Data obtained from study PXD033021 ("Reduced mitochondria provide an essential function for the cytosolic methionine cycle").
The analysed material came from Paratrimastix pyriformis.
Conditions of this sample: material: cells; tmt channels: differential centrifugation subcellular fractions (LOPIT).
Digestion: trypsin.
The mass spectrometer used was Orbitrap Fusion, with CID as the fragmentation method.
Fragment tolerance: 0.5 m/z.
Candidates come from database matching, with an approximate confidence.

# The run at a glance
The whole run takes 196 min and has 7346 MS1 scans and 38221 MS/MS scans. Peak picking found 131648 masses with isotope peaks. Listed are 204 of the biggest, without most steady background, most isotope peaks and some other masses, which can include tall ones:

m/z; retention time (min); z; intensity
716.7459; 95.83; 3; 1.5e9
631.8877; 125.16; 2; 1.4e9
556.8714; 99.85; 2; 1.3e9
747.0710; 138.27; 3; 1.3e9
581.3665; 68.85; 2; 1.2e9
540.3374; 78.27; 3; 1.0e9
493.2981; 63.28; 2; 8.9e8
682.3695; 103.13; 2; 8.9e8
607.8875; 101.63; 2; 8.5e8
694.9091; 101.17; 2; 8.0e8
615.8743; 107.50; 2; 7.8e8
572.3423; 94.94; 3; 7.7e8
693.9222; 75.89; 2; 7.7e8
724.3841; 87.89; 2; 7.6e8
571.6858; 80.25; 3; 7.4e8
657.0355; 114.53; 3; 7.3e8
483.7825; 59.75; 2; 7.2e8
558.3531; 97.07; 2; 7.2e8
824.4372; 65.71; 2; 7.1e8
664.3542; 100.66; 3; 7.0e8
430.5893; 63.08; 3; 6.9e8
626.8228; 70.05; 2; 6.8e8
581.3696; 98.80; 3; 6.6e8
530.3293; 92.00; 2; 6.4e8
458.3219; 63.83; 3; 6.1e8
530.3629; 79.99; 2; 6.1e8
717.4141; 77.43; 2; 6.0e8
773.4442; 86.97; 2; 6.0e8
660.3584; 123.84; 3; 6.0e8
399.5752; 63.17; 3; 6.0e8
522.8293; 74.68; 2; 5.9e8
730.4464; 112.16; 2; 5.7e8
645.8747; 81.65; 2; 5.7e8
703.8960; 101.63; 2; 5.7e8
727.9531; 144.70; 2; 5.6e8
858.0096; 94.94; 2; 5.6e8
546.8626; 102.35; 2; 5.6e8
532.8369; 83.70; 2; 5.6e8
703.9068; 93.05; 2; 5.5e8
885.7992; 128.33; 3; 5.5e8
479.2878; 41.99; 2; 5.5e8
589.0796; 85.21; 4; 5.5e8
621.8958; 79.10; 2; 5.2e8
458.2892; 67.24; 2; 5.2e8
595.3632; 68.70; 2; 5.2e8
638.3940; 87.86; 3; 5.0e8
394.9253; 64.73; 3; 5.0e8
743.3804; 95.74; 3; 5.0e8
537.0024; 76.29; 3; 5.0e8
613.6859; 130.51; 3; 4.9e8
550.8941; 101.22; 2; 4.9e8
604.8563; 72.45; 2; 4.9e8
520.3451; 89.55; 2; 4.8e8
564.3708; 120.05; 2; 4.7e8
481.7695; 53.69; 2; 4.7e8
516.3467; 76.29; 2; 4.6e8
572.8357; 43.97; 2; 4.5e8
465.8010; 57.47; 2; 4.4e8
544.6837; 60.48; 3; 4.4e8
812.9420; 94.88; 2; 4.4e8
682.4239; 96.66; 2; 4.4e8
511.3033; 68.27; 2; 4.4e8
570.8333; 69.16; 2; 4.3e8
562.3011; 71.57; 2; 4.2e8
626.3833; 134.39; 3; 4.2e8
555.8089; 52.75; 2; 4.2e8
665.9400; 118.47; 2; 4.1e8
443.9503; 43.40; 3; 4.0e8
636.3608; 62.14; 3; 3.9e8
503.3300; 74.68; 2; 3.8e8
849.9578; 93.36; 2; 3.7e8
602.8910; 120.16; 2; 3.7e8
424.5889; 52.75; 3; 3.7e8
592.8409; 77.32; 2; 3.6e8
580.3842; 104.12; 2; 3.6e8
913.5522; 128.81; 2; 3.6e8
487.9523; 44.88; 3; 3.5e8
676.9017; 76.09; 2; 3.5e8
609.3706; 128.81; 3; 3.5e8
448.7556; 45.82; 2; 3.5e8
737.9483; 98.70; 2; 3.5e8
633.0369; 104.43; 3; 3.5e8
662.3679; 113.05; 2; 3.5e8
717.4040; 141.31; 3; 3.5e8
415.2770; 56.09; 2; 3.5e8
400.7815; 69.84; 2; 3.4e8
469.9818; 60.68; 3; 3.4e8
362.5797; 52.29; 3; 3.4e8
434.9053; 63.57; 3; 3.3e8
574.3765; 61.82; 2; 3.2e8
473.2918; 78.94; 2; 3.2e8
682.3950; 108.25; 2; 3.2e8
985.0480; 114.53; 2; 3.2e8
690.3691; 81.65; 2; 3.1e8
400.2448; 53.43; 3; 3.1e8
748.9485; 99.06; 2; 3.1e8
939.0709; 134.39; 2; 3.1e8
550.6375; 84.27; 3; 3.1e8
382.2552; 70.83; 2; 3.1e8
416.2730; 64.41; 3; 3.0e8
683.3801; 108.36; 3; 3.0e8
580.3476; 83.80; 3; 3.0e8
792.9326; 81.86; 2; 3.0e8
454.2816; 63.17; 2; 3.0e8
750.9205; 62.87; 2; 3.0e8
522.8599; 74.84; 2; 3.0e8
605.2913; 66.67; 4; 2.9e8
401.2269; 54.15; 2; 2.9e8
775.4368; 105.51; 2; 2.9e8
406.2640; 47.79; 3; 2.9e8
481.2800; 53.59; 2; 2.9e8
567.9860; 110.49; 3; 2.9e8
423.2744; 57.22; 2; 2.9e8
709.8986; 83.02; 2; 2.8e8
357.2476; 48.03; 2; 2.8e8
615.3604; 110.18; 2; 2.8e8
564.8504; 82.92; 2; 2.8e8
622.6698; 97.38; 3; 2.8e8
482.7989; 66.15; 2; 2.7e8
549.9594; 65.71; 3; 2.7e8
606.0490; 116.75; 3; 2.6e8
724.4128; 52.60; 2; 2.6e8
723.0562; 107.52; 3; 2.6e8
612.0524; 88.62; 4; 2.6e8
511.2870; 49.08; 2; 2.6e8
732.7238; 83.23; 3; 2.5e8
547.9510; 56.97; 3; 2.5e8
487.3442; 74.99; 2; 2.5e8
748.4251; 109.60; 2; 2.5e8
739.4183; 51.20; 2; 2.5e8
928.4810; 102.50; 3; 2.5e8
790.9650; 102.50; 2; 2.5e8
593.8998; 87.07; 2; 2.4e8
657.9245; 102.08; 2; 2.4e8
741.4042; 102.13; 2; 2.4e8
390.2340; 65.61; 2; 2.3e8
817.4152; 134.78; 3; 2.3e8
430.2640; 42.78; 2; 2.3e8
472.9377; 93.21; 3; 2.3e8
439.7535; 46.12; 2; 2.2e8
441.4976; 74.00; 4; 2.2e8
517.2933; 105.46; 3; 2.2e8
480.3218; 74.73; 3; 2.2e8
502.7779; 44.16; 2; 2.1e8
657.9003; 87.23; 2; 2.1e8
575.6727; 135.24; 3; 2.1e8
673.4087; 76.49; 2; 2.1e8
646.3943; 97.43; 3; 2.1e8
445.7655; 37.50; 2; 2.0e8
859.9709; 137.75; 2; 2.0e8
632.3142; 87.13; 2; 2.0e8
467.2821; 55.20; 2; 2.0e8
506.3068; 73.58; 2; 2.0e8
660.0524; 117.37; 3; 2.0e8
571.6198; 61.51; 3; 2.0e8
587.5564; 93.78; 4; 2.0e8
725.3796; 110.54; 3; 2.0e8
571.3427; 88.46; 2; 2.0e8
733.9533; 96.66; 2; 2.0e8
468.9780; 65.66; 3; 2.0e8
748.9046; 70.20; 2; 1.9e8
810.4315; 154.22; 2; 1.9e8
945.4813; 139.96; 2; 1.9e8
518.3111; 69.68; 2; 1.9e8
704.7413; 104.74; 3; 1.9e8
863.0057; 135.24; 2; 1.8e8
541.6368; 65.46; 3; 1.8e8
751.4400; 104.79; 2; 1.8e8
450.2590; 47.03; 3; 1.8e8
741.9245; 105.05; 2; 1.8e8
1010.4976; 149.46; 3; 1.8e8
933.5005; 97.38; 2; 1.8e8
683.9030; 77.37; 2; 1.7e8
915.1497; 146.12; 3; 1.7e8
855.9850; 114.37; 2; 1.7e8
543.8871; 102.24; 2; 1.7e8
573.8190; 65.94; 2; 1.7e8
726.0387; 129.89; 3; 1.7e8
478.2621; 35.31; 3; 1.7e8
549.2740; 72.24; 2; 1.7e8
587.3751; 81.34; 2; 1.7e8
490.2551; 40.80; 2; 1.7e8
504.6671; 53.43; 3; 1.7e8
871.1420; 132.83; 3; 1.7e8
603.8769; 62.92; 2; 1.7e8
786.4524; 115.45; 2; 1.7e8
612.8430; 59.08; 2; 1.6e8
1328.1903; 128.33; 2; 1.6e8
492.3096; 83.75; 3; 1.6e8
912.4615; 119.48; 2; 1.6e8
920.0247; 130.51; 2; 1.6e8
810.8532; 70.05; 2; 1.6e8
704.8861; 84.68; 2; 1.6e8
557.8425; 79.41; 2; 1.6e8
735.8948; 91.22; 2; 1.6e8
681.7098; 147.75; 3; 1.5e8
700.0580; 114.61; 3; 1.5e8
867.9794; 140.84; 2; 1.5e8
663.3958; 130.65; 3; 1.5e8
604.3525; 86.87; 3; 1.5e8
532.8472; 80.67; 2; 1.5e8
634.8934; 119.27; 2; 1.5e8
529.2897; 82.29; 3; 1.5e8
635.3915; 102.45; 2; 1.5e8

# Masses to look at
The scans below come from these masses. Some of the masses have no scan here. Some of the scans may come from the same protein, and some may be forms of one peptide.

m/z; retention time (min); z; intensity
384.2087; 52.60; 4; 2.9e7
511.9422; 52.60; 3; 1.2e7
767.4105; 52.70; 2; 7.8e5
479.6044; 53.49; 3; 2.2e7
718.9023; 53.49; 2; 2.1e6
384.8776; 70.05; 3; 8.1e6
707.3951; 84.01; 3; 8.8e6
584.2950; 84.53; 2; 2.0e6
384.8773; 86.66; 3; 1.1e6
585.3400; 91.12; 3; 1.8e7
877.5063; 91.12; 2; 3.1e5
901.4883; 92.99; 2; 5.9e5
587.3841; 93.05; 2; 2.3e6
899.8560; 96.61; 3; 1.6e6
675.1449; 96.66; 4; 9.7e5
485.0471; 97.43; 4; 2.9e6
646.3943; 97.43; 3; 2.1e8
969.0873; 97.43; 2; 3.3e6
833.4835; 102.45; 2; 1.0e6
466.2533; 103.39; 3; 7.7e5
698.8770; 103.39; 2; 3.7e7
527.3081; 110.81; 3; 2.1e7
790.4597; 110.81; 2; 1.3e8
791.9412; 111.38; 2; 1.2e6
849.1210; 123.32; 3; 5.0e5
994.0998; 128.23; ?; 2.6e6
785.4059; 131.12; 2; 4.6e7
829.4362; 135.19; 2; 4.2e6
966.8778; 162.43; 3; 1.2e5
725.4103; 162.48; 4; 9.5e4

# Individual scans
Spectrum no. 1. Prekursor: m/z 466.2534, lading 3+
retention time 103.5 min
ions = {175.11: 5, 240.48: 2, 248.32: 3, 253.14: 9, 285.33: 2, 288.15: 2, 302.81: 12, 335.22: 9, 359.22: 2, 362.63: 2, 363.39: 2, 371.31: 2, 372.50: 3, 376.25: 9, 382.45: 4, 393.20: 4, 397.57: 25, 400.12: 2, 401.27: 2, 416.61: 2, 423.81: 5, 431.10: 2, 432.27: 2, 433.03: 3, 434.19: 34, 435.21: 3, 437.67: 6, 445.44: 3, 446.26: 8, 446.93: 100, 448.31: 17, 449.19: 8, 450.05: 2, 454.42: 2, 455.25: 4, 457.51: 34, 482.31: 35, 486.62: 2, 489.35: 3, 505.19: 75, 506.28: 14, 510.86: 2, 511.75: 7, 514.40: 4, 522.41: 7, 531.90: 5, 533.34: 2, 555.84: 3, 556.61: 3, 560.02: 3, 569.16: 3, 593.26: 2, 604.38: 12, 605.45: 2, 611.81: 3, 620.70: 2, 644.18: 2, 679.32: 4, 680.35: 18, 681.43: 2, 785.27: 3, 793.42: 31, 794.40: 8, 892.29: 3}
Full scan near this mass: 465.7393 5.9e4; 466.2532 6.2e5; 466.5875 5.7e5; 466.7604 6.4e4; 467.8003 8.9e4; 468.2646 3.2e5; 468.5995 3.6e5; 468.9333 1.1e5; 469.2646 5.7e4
ID: (+229.16)-TFSDLVAVC(+57.02)R
ID confidence: 99%
From: 60S ribosomal protein L7a (PAPYR_7921, Q3SAE0)
Ion assignments:
| m/z | ion |
|---|---|
| 175.11 | y1 +R |
| 335.22 | y2 +C(+57.02) |
| 434.19 | y3 +V |
| 505.19 | y4 +A |
| 253.14 | y4++ |
| 604.38 | y5 +V |
| 302.81 | y5++ |
| 680.35 | b4 |
| 793.42 | b5 +L |
| 397.57 | b5++ |
| 446.93 | b6++ +V |
| 482.31 | b7++ +A |
| 531.90 | b8++ +V |
| 611.81 | b9++ +C(+57.02) |
| 435.21 | y3 isotope |
| 506.28 | y4 isotope |
| 605.45 | y5 isotope |
| 681.43 | b4 isotope |
| 794.40 | b5 isotope |

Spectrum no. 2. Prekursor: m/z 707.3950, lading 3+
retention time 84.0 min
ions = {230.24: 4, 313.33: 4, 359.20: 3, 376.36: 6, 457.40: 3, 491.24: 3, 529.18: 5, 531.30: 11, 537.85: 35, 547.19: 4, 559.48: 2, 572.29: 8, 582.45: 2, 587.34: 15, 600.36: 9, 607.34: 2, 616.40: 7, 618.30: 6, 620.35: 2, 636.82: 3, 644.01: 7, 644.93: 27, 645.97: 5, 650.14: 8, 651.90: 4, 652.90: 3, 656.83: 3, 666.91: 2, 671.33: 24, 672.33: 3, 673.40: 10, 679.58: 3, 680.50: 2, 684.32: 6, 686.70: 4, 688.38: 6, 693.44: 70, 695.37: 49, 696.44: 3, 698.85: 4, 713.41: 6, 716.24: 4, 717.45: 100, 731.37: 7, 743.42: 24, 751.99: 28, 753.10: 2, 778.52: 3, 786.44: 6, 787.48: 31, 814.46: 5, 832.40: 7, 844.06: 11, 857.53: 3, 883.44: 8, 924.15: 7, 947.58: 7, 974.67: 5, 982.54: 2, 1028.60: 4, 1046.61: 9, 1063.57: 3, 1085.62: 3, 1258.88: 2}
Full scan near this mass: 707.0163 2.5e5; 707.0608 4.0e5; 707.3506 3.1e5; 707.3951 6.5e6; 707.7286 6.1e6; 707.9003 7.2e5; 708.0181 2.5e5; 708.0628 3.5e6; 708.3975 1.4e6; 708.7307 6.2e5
ID: TATC(+57.02)LALTDVK(+229.16)PEDK(+229.16)
ID confidence: 99%
From: 60S ribosomal protein L7a (PAPYR_7921, Q3SAE0)
Ion assignments:
| m/z | ion |
|---|---|
| 376.36 | y1 +K(+229.16) |
| 620.35 | y3 +ED |
| 717.45 | y4 +P |
| 537.85 | y5++ +K(+229.16) |
| 587.34 | y6++ +V |
| 644.93 | y7++ +D |
| 695.37 | y8++ +T |
| 751.99 | y9++ +L |
| 787.48 | y10++ +A |
| 844.06 | y11++ +L |
| 924.15 | y12++ +C(+57.02) |
| 974.67 | y13++ +T |
| 650.14 | y13+++ |
| 618.30 | b6 |
| 731.37 | b7 +L |
| 832.40 | b8 +T |
| 947.58 | b9 +D |
| 1046.61 | b10 +V |
| 600.36 | b6-H2O |
| 713.41 | b7-H2O |
| 814.46 | b8-H2O |
| 1028.60 | b10-H2O |
| 693.44 | b11-H2O++ |
| 743.42 | y9-NH3++ or y9-H2O++ |

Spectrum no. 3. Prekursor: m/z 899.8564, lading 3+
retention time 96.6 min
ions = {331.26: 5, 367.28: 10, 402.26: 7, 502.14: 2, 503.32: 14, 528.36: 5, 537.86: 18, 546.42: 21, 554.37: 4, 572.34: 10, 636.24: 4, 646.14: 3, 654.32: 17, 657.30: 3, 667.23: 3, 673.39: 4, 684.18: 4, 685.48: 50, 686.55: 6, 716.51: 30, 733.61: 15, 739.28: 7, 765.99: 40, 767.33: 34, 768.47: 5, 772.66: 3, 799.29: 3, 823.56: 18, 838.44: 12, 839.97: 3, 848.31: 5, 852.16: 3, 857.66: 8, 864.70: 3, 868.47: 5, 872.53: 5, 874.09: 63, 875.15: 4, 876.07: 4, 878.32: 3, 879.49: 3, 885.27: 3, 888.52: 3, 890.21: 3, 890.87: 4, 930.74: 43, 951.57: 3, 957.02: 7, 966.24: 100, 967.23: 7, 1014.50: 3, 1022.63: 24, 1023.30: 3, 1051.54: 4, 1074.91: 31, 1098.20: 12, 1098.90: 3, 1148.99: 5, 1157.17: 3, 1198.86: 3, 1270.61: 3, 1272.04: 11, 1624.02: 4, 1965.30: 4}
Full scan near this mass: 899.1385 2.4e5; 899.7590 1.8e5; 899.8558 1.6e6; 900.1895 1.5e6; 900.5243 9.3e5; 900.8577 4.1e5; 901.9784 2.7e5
ID: (+229.16)-TATC(+47.98)LALTDVK(+229.16)PEDK(+229.16)K(+229.16)
ID confidence: 90%
From: 60S ribosomal protein L7a (PAPYR_7921, Q3SAE0)
Ion assignments:
| m/z | ion |
|---|---|
| 733.61 | y2 +K(+229.16)K(+229.16) |
| 367.28 | y2++ |
| 1074.91 | y5 +PED |
| 537.86 | y5++ |
| 765.99 | y7++ +VK(+229.16) |
| 823.56 | y8++ +D |
| 874.09 | y9++ +T |
| 930.74 | y10++ +L |
| 966.24 | y11++ +A |
| 1022.63 | y12++ +L |
| 1098.20 | y13++ +C(+47.98) |
| 331.26 | b1 +(+229.16)-T |
| 402.26 | b2 +A |
| 503.32 | b3 +T |
| 654.32 | b4 +C(+47.98) |
| 767.33 | b5 +L |
| 838.44 | b6 +A |
| 951.57 | b7 +L |
| 1624.02 | b11 |
| 636.24 | b4-H2O |
| 852.16 | b12-H2O++ |
| 716.51 | y6++ or y2-NH3 |
| 768.47 | b5 isotope |

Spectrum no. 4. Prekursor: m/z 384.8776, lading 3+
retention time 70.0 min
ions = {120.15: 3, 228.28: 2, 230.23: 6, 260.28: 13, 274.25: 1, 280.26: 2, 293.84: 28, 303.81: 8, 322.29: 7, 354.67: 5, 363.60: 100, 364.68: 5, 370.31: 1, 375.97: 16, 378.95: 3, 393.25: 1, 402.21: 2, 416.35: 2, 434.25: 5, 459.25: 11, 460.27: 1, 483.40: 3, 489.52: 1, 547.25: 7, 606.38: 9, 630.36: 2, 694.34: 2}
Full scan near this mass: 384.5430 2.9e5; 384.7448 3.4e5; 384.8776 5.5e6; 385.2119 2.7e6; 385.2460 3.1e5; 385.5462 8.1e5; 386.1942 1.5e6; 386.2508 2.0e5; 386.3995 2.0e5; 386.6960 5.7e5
ID: (+229.16)-M(+15.99)GIFHFR
ID confidence: 99%
From: V-type proton ATPase subunit a (PAPYR_10425, A0ABQ8U8U1)
Ion assignments:
| m/z | ion |
|---|---|
| 322.29 | y2 +FR |
| 459.25 | y3 +H |
| 230.23 | y3++ |
| 606.38 | y4 +F |
| 303.81 | y4++ |
| 434.25 | b2 +(+229.16)-M(+15.99)G |
| 547.25 | b3 +I |
| 694.34 | b4 +F |
| 378.95 | parent-H2O+++ |
| 120.15 | imm(F) |
| 460.27 | y3 isotope |

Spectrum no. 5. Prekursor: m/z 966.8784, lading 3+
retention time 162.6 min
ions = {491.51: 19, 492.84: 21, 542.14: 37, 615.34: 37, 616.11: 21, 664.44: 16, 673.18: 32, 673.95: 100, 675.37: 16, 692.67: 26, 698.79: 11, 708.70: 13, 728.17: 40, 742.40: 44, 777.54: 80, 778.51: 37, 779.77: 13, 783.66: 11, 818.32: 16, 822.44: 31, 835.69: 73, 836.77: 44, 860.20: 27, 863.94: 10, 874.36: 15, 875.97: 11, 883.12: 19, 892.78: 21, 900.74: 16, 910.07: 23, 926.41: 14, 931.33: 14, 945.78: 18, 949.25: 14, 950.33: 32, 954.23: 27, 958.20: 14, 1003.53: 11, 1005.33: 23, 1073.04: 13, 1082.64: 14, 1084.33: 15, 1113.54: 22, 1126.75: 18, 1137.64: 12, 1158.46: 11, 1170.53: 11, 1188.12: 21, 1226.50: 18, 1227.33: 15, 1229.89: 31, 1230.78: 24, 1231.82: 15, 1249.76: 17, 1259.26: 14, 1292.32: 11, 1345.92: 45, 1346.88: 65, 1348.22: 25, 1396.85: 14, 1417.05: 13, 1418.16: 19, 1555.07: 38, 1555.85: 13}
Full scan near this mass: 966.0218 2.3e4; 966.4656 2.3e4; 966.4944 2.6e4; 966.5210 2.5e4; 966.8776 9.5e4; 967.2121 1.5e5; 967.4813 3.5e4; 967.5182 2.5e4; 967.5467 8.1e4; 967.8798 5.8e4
ID: (+229.16)-FHALLGDVFPGVAPPEISFGELK(+229.16)
ID confidence: 90%
From: Cytoplasmic dynein 2 heavy chain 1 (PAPYR_7169, A0ABQ8UDN6)
Ion assignments:
| m/z | ion |
|---|---|
| 675.37 | y4 |
| 822.44 | y5 +F |
| 1345.92 | y10 |
| 1417.05 | y11 +A |
| 835.69 | y14++ +PGV |
| 1082.64 | b8 |
| 542.14 | b8++ |
| 1229.89 | b9 +F |
| 615.34 | b9++ |
| 692.67 | b11++ +PG |
| 742.40 | b12++ +V |
| 777.54 | b13++ +A |
| 783.66 | a5 |
| 1230.78 | b9 isotope |

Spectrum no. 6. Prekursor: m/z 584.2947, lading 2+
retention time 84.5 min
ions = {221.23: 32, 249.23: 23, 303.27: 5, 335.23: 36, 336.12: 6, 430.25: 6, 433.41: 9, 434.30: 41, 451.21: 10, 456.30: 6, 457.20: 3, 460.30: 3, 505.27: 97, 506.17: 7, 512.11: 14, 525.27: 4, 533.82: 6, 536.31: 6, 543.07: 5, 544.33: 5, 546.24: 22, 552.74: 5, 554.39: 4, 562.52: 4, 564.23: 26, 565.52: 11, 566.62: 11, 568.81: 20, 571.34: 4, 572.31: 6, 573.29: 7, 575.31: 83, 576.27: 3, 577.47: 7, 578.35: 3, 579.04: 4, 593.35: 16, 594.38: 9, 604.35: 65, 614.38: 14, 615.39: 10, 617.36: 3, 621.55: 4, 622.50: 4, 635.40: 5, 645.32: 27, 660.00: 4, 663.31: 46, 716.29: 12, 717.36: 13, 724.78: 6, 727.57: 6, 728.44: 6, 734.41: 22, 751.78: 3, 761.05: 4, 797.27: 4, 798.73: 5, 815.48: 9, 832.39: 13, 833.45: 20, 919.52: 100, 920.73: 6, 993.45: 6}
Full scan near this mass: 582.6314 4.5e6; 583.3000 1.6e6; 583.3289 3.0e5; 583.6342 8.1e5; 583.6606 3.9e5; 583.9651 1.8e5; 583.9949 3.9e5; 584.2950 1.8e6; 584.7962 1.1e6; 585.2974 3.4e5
Compared with scan 1, the neutral mass is about 229.16 Da lighter. The peaks in common include that scan's y2, y3, y4 and y5. Shifted by that mass: that scan's b4 to 451.21, b5 to 564.23.
ID: TFSDLVAVC(+57.02)R
ID confidence: 99%
From: 60S ribosomal protein L7a (PAPYR_7921, Q3SAE0)
Ion assignments:
| m/z | ion |
|---|---|
| 335.23 | y2 +C(+57.02)R |
| 434.30 | y3 +V |
| 505.27 | y4 +A |
| 604.35 | y5 +V |
| 717.36 | y6 +L |
| 832.39 | y7 +D |
| 919.52 | y8 +S |
| 460.30 | y8++ |
| 533.82 | y9++ +F |
| 249.23 | b2 +TF |
| 451.21 | b4 +SD |
| 564.23 | b5 +L |
| 663.31 | b6 +V |
| 734.41 | b7 +A |
| 833.45 | b8 +V |
| 993.45 | b9 +C(+57.02) |
| 546.24 | b5-H2O |
| 645.32 | b6-H2O |
| 716.29 | b7-H2O |
| 815.48 | b8-H2O |
| 221.23 | a2 |
| 536.31 | a5 |
| 635.40 | a6 |
| 575.31 | parent-H2O++ |
| 506.17 | y4 isotope |

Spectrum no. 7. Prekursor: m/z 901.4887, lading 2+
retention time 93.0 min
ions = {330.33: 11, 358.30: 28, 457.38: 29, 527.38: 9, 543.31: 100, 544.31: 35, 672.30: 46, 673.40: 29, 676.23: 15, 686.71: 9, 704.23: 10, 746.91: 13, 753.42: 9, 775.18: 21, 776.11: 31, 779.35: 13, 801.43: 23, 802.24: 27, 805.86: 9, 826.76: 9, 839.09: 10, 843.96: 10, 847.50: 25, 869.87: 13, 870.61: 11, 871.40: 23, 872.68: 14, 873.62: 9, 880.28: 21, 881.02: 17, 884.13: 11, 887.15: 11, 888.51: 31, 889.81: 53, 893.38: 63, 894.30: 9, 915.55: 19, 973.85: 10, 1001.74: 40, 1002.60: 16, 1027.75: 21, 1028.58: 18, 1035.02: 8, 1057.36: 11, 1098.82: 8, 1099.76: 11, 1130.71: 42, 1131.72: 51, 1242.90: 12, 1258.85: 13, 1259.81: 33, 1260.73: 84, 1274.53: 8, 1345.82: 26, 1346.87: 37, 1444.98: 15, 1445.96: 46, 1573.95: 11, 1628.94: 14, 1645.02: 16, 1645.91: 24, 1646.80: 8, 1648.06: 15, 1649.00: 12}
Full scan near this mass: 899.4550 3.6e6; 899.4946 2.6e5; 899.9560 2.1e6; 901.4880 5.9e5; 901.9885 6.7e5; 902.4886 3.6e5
ID: (+229.16)-QVSC(+57.02)ALIEEPTAVR
ID confidence: 99%
From: PH domain-containing protein (PAPYR_9573, A0ABQ8UC73)
Ion assignments:
| m/z | ion |
|---|---|
| 543.31 | y5 |
| 672.30 | y6 +E |
| 801.43 | y7 +E |
| 1027.75 | y9 +LI |
| 1098.82 | y10 +A |
| 1258.85 | y11 +C(+57.02) |
| 1345.82 | y12 +S |
| 1444.98 | y13 +V |
| 358.30 | b1 +(+229.16)-Q |
| 457.38 | b2 +V |
| 704.23 | b4 +SC(+57.02) |
| 888.51 | b6 +AL |
| 1001.74 | b7 +I |
| 1130.71 | b8 +E |
| 1259.81 | b9 +E |
| 527.38 | b3-NH3 |
| 870.61 | b6-H2O |
| 871.40 | b6-NH3 |
| 330.33 | a1 |
| 893.38 | parent-NH3++ |
| 1002.60 | b7 isotope |

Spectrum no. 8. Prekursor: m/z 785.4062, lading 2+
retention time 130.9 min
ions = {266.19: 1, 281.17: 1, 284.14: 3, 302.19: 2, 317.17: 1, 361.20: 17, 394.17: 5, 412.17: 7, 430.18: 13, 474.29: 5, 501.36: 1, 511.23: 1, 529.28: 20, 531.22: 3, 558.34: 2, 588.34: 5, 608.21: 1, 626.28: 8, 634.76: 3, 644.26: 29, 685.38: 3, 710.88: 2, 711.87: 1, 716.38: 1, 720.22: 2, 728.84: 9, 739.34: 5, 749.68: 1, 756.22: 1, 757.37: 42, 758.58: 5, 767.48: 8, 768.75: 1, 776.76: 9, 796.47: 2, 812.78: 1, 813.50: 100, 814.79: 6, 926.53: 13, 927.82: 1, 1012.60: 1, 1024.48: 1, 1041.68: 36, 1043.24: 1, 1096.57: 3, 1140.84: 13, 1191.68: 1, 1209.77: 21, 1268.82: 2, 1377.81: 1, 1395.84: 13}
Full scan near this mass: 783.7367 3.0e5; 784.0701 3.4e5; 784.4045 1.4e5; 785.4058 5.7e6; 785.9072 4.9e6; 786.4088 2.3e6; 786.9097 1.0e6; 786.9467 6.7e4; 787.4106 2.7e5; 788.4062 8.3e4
ID: (+42.01)-ASTQVDLPQNLWR
ID confidence: 99%
From: V-type proton ATPase subunit a (PAPYR_10425, A0ABQ8U8U1)
Ion assignments:
| m/z | ion |
|---|---|
| 361.20 | y2 +WR |
| 474.29 | y3 +L |
| 588.34 | y4 +N |
| 716.38 | y5 +Q |
| 813.50 | y6 +P |
| 926.53 | y7 +L |
| 1041.68 | y8 +D |
| 634.76 | y10++ +QV |
| 685.38 | y11++ +T |
| 728.84 | y12++ +S |
| 302.19 | b3 +(+42.01)-AST |
| 430.18 | b4 +Q |
| 529.28 | b5 +V |
| 644.26 | b6 +D |
| 757.37 | b7 +L |
| 1096.57 | b10 +PQN |
| 1209.77 | b11 +L |
| 1395.84 | b12 +W |
| 796.47 | y6-NH3 |
| 284.14 | b3-H2O |
| 412.17 | b4-H2O |
| 511.23 | b5-H2O |
| 626.28 | b6-H2O |
| 739.34 | b7-H2O |

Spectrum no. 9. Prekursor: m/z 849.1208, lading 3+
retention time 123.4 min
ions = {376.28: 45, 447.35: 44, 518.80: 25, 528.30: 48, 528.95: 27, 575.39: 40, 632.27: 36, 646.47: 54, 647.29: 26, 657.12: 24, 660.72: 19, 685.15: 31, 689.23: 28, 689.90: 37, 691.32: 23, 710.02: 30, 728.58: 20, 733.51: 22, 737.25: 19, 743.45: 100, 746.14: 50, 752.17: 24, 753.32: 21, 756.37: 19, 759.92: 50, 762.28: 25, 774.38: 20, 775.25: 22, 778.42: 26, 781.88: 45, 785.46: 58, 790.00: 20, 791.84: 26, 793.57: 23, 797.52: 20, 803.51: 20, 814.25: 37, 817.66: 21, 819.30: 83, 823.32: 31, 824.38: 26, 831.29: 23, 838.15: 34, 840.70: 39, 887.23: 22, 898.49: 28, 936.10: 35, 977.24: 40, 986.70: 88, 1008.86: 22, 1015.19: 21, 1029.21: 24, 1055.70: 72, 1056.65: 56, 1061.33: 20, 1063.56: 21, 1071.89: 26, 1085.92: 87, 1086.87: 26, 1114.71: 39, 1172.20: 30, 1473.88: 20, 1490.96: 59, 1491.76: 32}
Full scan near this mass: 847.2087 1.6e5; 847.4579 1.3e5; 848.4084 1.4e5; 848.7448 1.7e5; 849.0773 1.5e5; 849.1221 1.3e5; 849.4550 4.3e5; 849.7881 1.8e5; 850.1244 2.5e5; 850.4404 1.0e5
ID: (+229.16)-DGPWGEYTGAGGLPLAQAQAK(+229.16)
ID confidence: 90%
From: PH domain-containing protein (PAPYR_9573, A0ABQ8UC73)
Ion assignments:
| m/z | ion |
|---|---|
| 376.28 | y1 +K(+229.16) |
| 447.35 | y2 +A |
| 575.39 | y3 +Q |
| 646.47 | y4 +A |
| 774.38 | y5 +Q |
| 1055.70 | y8 +PLA |
| 838.15 | y15++ |
| 632.27 | b10++ |
| 660.72 | b11++ +G |
| 689.23 | b12++ +G |
| 746.14 | b13++ +L |
| 1085.92 | b20++ |
| 1015.19 | y18-H2O++ |
| 1063.56 | y19-H2O++ |
| 785.46 | b14-H2O++ |
| 977.24 | b18-H2O++ |
| 647.29 | y4 isotope |
| 1056.65 | y8 isotope |

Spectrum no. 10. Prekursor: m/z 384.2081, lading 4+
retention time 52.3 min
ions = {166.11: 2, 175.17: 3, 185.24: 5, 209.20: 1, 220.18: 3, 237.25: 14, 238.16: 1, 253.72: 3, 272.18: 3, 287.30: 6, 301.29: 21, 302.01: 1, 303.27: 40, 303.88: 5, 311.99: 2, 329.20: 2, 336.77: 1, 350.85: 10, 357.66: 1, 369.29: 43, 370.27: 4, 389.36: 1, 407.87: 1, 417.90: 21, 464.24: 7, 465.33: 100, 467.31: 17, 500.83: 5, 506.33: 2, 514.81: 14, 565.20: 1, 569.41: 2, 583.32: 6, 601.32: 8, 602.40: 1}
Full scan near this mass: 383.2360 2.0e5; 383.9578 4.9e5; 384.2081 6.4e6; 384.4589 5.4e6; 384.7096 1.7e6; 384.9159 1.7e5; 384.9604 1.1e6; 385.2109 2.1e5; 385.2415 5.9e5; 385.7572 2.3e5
ID: (+229.16)-SFHVGGDVHPPR
ID confidence: 99%
From: 60S ribosomal protein L7a (PAPYR_7921, Q3SAE0)
Ion assignments:
| m/z | ion |
|---|---|
| 175.17 | y1 +R |
| 272.18 | y2 +P |
| 369.29 | y3 +P |
| 185.24 | y3++ |
| 506.33 | y4 +H |
| 253.72 | y4++ |
| 303.27 | y5++ +V |
| 417.90 | y8++ +GGD |
| 467.31 | y9++ +V |
| 464.24 | b2 +(+229.16)-SF |
| 601.32 | b3 +H |
| 301.29 | b3++ |
| 350.85 | b4++ +V |
| 465.33 | b7++ +GGD |
| 514.81 | b8++ +V |
| 370.27 | y3 isotope |
| 602.40 | b3 isotope |

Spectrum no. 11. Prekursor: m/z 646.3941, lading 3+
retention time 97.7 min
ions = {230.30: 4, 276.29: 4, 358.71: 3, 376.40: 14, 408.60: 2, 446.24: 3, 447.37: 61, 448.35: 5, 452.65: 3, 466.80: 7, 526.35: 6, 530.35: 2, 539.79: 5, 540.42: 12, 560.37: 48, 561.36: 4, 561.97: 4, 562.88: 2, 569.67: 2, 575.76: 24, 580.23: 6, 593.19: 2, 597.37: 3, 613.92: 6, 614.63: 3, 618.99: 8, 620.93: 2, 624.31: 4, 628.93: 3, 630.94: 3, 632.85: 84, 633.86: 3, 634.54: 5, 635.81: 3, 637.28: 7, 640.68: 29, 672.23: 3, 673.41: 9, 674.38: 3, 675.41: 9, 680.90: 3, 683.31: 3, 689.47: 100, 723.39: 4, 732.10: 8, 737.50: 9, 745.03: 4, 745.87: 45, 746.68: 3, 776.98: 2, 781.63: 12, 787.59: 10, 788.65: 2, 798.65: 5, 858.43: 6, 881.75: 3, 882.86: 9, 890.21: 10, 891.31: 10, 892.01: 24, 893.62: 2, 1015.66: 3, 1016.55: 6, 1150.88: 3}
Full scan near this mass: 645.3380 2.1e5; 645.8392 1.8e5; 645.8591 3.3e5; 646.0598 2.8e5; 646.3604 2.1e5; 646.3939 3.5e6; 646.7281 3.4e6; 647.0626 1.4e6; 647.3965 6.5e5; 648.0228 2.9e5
ID: (+229.16)-K(+229.16)ESEFANLIAK(+229.16)
ID confidence: 99%
From: 60S ribosomal protein L7a (PAPYR_7921, Q3SAE0)
Ion assignments:
| m/z | ion |
|---|---|
| 376.40 | y1 +K(+229.16) |
| 447.37 | y2 +A |
| 560.37 | y3 +I |
| 673.41 | y4 +L |
| 787.59 | y5 +N |
| 540.42 | b5++ |
| 1150.88 | b6 +A |
| 575.76 | b6++ |
| 632.85 | b7++ +N |
| 689.47 | b8++ +L |
| 745.87 | b9++ +I |
| 781.63 | b10++ +A |
| 640.68 | parent-H2O+++ |
| 448.35 | y2 isotope |
| 561.36 | y3 isotope |
| 674.38 | y4 isotope |
| 788.65 | y5 isotope |

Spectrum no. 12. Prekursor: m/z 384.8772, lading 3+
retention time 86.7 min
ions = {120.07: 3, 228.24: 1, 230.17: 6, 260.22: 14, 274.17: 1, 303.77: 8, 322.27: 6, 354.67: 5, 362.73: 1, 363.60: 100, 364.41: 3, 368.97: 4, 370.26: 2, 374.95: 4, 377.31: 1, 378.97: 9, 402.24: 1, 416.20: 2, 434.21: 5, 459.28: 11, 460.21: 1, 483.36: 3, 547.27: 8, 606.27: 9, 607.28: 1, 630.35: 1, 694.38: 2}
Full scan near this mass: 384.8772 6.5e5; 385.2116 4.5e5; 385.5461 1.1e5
Same precursor as scan 4, but 17 min later. The peaks in common include scan 4's b2, b3, b4, y2, y3, y3++, y4 and y4++.
ID: (+229.16)-M(+15.99)GIFHFR
ID confidence: 99%
From: V-type proton ATPase subunit a (PAPYR_10425, A0ABQ8U8U1)
Ion assignments:
| m/z | ion |
|---|---|
| 322.27 | y2 +FR |
| 459.28 | y3 +H |
| 230.17 | y3++ |
| 606.27 | y4 +F |
| 303.77 | y4++ |
| 434.21 | b2 +(+229.16)-M(+15.99)G |
| 547.27 | b3 +I |
| 694.38 | b4 +F |
| 378.97 | parent-H2O+++ |
| 120.07 | imm(F) |
| 460.21 | y3 isotope |
| 607.28 | y4 isotope |

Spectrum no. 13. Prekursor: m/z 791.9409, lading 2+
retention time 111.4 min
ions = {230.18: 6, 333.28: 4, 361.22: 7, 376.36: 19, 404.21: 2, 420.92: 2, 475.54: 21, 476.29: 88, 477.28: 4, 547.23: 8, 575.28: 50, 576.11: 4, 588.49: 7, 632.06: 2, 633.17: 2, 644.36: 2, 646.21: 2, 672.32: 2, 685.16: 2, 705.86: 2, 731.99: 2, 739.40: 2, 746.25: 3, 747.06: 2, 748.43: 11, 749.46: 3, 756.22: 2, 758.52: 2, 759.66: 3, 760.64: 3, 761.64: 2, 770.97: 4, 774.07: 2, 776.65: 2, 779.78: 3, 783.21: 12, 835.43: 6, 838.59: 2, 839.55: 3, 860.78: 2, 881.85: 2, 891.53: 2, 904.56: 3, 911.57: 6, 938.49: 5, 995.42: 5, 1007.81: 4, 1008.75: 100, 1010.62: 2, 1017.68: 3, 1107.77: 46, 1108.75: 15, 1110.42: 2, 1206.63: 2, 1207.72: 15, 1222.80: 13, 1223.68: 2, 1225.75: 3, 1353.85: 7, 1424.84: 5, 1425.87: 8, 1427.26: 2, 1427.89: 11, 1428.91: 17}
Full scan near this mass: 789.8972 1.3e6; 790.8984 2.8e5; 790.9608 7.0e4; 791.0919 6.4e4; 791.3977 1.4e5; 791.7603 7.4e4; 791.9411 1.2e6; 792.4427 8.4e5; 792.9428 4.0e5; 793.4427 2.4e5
ID: (+229.16)-MDVPYC(+57.02)IVK(+229.16)
ID confidence: 99%
From: 60S ribosomal protein L7a (PAPYR_7921, Q3SAE0)
Ion assignments:
| m/z | ion |
|---|---|
| 376.36 | y1 +K(+229.16) |
| 475.54 | y2 +V |
| 588.49 | y3 +I |
| 748.43 | y4 +C(+57.02) |
| 911.57 | y5 +Y |
| 1008.75 | y6 +P |
| 1107.77 | y7 +V |
| 1222.80 | y8 +D |
| 361.22 | b1 +(+229.16)-M |
| 476.29 | b2 +D |
| 575.28 | b3 +V |
| 672.32 | b4 +P |
| 835.43 | b5 +Y |
| 995.42 | b6 +C(+57.02) |
| 1207.72 | b8 +IV |
| 333.28 | a1 |
| 547.23 | a3 |
| 783.21 | parent-H2O++ |
| 477.28 | b2 isotope |
| 576.11 | b3 isotope |
| 749.46 | y4 isotope |
| 1223.68 | y8 isotope |

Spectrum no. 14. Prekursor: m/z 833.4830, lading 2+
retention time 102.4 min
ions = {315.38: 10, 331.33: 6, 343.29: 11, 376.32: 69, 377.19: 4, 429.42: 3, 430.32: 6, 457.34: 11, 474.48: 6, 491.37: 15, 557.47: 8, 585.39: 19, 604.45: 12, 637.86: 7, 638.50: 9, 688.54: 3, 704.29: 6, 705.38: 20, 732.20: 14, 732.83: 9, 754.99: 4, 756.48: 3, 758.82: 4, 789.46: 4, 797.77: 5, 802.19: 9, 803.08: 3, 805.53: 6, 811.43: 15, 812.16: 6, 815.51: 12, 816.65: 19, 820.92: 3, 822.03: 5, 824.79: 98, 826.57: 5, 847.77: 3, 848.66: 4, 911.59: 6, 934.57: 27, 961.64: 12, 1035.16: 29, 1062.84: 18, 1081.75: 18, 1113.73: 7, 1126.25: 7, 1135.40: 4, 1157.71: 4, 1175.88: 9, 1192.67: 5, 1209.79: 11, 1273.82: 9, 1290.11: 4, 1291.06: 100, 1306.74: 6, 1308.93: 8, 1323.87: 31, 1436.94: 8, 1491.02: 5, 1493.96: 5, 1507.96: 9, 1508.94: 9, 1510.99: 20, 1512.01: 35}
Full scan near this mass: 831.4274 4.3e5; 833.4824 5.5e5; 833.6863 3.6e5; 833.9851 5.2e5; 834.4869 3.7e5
ID: (+229.16)-INQFTQTLDK(+229.16)
ID confidence: 99%
From: 60S ribosomal protein L7a (PAPYR_7921, Q3SAE0)
Ion assignments:
| m/z | ion |
|---|---|
| 376.32 | y1 +K(+229.16) |
| 491.37 | y2 +D |
| 604.45 | y3 +L |
| 705.38 | y4 +T |
| 934.57 | y6 +TQ |
| 1081.75 | y7 +F |
| 1209.79 | y8 +Q |
| 1323.87 | y9 +N |
| 343.29 | b1 +(+229.16)-I |
| 457.34 | b2 +N |
| 585.39 | b3 +Q |
| 732.20 | b4 +F |
| 961.64 | b6 +TQ |
| 1062.84 | b7 +T |
| 1175.88 | b8 +L |
| 1291.06 | b9 +D |
| 474.48 | y2-NH3 |
| 688.54 | y4-NH3 |
| 1192.67 | y8-NH3 |
| 1306.74 | y9-NH3 |
| 1157.71 | b8-H2O |
| 1273.82 | b9-NH3 |
| 315.38 | a1 |
| 429.42 | a2 |
| 557.47 | a3 |
| 805.53 | a5 |
| 815.51 | b5-H2O or y5-H2O |
| 816.65 | b5-NH3 or y5-NH3 |
| 824.79 | parent-H2O++ |
| 377.19 | y1 isotope |

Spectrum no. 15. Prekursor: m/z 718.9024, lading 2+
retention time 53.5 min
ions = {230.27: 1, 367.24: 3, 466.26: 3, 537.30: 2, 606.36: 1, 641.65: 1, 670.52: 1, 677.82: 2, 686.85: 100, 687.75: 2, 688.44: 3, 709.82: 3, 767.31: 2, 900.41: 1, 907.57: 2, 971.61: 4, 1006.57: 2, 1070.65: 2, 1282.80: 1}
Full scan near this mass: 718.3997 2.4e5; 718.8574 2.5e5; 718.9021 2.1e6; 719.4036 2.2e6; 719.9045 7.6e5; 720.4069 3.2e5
ID: (+229.16)-HVATEM(+15.99)FK(+229.16)
ID confidence: 90%
From: 60S ribosomal protein L7a (PAPYR_7921, Q3SAE0)
Ion assignments:
| m/z | ion |
|---|---|
| 971.61 | y6 |
| 1070.65 | y7 +V |
| 367.24 | b1 +(+229.16)-H |
| 466.26 | b2 +V |
| 537.30 | b3 +A |
| 767.31 | b5 +TE |
| 709.82 | parent-H2O++ |

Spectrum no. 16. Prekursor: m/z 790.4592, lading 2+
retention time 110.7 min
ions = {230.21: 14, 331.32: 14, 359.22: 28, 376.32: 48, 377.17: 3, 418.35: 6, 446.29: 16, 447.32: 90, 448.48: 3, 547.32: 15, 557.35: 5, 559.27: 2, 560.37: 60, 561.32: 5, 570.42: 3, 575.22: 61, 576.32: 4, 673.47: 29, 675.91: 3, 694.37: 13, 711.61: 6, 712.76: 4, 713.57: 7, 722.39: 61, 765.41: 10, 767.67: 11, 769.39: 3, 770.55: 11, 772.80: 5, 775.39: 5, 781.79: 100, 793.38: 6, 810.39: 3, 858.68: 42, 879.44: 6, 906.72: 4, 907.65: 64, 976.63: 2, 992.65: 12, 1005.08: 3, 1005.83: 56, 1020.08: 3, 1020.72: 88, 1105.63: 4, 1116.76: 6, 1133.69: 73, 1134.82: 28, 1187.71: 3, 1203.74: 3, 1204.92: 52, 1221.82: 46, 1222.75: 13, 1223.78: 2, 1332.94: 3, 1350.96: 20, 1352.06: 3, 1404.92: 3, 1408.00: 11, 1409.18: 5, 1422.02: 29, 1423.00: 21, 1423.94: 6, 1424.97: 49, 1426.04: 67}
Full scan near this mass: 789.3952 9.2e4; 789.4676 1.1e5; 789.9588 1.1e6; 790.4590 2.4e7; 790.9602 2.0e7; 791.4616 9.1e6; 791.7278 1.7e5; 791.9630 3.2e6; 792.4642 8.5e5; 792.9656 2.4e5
Against scan 11, the neutral mass is about 357.26 Da lighter. Recurring here: that scan's y1, y2, y3 and y4. Shifted by that mass: scan 11's b6 to 793.38 (b5 here).
ID: (+229.16)-ESEFANLIAK(+229.16)
ID confidence: 99%
From: 60S ribosomal protein L7a (PAPYR_7921, Q3SAE0)
Ion assignments:
| m/z | ion |
|---|---|
| 376.32 | y1 +K(+229.16) |
| 447.32 | y2 +A |
| 560.37 | y3 +I |
| 673.47 | y4 +L |
| 858.68 | y6 +AN |
| 1005.83 | y7 +F |
| 1221.82 | y9 +SE |
| 359.22 | b1 +(+229.16)-E |
| 446.29 | b2 +S |
| 575.22 | b3 +E |
| 722.39 | b4 +F |
| 793.38 | b5 +A |
| 907.65 | b6 +N |
| 1020.72 | b7 +L |
| 1133.69 | b8 +I |
| 1204.92 | b9 +A |
| 770.55 | y5-NH3 |
| 1203.74 | y9-H2O |
| 557.35 | b3-H2O |
| 775.39 | b5-H2O |
| 1187.71 | b9-NH3 |
| 331.32 | a1 |
| 418.35 | a2 |
| 547.32 | a3 |
| 694.37 | a4 |
| 765.41 | a5 |
| 879.44 | a6 |
| 992.65 | a7 |
| 1105.63 | a8 |
| 781.79 | parent-H2O++ |
| 377.17 | y1 isotope |
| 448.48 | y2 isotope |
| 561.32 | y3 isotope |
| 576.32 | b3 isotope |
| 1222.75 | y9 isotope |

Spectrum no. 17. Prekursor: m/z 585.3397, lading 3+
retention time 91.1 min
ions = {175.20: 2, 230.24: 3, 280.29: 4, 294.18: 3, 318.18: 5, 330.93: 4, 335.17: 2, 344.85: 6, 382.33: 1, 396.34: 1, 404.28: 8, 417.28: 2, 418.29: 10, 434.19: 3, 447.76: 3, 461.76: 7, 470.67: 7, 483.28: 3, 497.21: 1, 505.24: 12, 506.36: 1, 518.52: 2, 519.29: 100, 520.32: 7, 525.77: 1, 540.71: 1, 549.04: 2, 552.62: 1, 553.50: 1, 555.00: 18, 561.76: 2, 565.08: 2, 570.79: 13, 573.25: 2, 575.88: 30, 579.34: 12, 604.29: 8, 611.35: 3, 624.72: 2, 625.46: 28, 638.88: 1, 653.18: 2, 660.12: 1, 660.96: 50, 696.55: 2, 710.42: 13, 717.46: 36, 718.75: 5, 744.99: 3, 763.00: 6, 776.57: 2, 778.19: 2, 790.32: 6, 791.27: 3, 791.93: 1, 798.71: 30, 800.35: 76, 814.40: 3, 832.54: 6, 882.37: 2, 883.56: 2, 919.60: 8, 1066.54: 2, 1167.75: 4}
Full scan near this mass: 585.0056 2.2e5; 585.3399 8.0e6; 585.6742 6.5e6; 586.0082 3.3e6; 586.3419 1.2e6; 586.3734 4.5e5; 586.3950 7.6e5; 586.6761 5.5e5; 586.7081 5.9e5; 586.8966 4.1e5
Against scan 1, the neutral mass is about 357.26 Da heavier. Recurring here: that scan's y1, y3, y4 and y5. Moved by the same mass, divided by the ion's charge: that scan's b6++ to 625.46 (b7++ here), b7++ to 660.96 (b8++ here), b8++ to 710.42 (b9++ here).
ID: (+229.16)-K(+229.16)TFSDLVAVC(+57.02)R
ID confidence: 99%
From: 60S ribosomal protein L7a (PAPYR_7921, Q3SAE0)
Ion assignments:
| m/z | ion |
|---|---|
| 175.20 | y1 +R |
| 434.19 | y3 +VC(+57.02) |
| 505.24 | y4 +A |
| 604.29 | y5 +V |
| 717.46 | y6 +L |
| 832.54 | y7 +D |
| 919.60 | y8 +S |
| 1066.54 | y9 +F |
| 1167.75 | y10 +T |
| 344.85 | b2++ +(+229.16)-K(+229.16)T |
| 418.29 | b3++ +F |
| 519.29 | b5++ +SD |
| 625.46 | b7++ +LV |
| 660.96 | b8++ +A |
| 710.42 | b9++ +V |
| 318.18 | y2-NH3 |
| 579.34 | parent-H2O+++ |
| 506.36 | y4 isotope |

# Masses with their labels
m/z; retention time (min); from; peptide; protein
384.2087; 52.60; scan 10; (+229.16)-SFHVGGDVHPPR; 60S ribosomal protein L7a (Q3SAE0)
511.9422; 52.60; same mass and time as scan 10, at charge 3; (+229.16)-SFHVGGDVHPPR; 60S ribosomal protein L7a (Q3SAE0)
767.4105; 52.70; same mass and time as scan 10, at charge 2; (+229.16)-SFHVGGDVHPPR; 60S ribosomal protein L7a (Q3SAE0)
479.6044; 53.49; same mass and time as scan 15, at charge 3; (+229.16)-HVATEM(+15.99)FK(+229.16); 60S ribosomal protein L7a (Q3SAE0)
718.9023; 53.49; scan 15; (+229.16)-HVATEM(+15.99)FK(+229.16); 60S ribosomal protein L7a (Q3SAE0)
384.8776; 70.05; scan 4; (+229.16)-M(+15.99)GIFHFR; V-type proton ATPase subunit a (A0ABQ8U8U1)
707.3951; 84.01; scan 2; TATC(+57.02)LALTDVK(+229.16)PEDK(+229.16); 60S ribosomal protein L7a (Q3SAE0)
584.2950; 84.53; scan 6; TFSDLVAVC(+57.02)R; 60S ribosomal protein L7a (Q3SAE0)
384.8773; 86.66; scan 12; (+229.16)-M(+15.99)GIFHFR; V-type proton ATPase subunit a (A0ABQ8U8U1)
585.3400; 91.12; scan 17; (+229.16)-K(+229.16)TFSDLVAVC(+57.02)R; 60S ribosomal protein L7a (Q3SAE0)
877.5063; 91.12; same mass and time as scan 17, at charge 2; (+229.16)-K(+229.16)TFSDLVAVC(+57.02)R; 60S ribosomal protein L7a (Q3SAE0)
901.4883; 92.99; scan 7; (+229.16)-QVSC(+57.02)ALIEEPTAVR; PH domain-containing protein (A0ABQ8UC73)
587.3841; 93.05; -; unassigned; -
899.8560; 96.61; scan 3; (+229.16)-TATC(+47.98)LALTDVK(+229.16)PEDK(+229.16)K(+229.16); 60S ribosomal protein L7a (Q3SAE0)
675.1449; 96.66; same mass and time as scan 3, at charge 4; (+229.16)-TATC(+47.98)LALTDVK(+229.16)PEDK(+229.16)K(+229.16); 60S ribosomal protein L7a (Q3SAE0)
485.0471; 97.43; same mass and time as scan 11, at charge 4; (+229.16)-K(+229.16)ESEFANLIAK(+229.16); 60S ribosomal protein L7a (Q3SAE0)
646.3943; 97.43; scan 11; (+229.16)-K(+229.16)ESEFANLIAK(+229.16); 60S ribosomal protein L7a (Q3SAE0)
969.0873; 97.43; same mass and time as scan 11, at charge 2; (+229.16)-K(+229.16)ESEFANLIAK(+229.16); 60S ribosomal protein L7a (Q3SAE0)
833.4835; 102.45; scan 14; (+229.16)-INQFTQTLDK(+229.16); 60S ribosomal protein L7a (Q3SAE0)
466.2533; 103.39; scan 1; (+229.16)-TFSDLVAVC(+57.02)R; 60S ribosomal protein L7a (Q3SAE0)
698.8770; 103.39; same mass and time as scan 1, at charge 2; (+229.16)-TFSDLVAVC(+57.02)R; 60S ribosomal protein L7a (Q3SAE0)
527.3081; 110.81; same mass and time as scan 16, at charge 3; (+229.16)-ESEFANLIAK(+229.16); 60S ribosomal protein L7a (Q3SAE0)
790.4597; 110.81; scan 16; (+229.16)-ESEFANLIAK(+229.16); 60S ribosomal protein L7a (Q3SAE0)
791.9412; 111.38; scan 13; (+229.16)-MDVPYC(+57.02)IVK(+229.16); 60S ribosomal protein L7a (Q3SAE0)
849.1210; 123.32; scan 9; (+229.16)-DGPWGEYTGAGGLPLAQAQAK(+229.16); PH domain-containing protein (A0ABQ8UC73)
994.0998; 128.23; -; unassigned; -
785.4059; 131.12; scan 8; (+42.01)-ASTQVDLPQNLWR; V-type proton ATPase subunit a (A0ABQ8U8U1)
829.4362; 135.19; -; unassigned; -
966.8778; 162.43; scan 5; (+229.16)-FHALLGDVFPGVAPPEISFGELK(+229.16); Cytoplasmic dynein 2 heavy chain 1 (A0ABQ8UDN6)
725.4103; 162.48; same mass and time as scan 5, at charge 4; (+229.16)-FHALLGDVFPGVAPPEISFGELK(+229.16); Cytoplasmic dynein 2 heavy chain 1 (A0ABQ8UDN6)

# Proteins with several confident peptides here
- Scans 1, 2, 3, 6, 10, 11, 13, 14, 15, 16 and 17: 10 peptides of 60S ribosomal protein L7a (PAPYR_7921, Q3SAE0). These scans cover residues 24-34, 38-49, 80-97, 177-185 and 198-223 of its 267 residues.
- Scans 4, 8 and 12: 2 peptides of V-type proton ATPase subunit a (PAPYR_10425, A0ABQ8U8U1). These scans cover residues 2-14 and 40-46 of its 804 residues.
- Scans 7 and 9: 2 peptides of PH domain-containing protein (PAPYR_9573, A0ABQ8UC73). These scans cover residues 1172-1192 and 1472-1485 of its 1641 residues.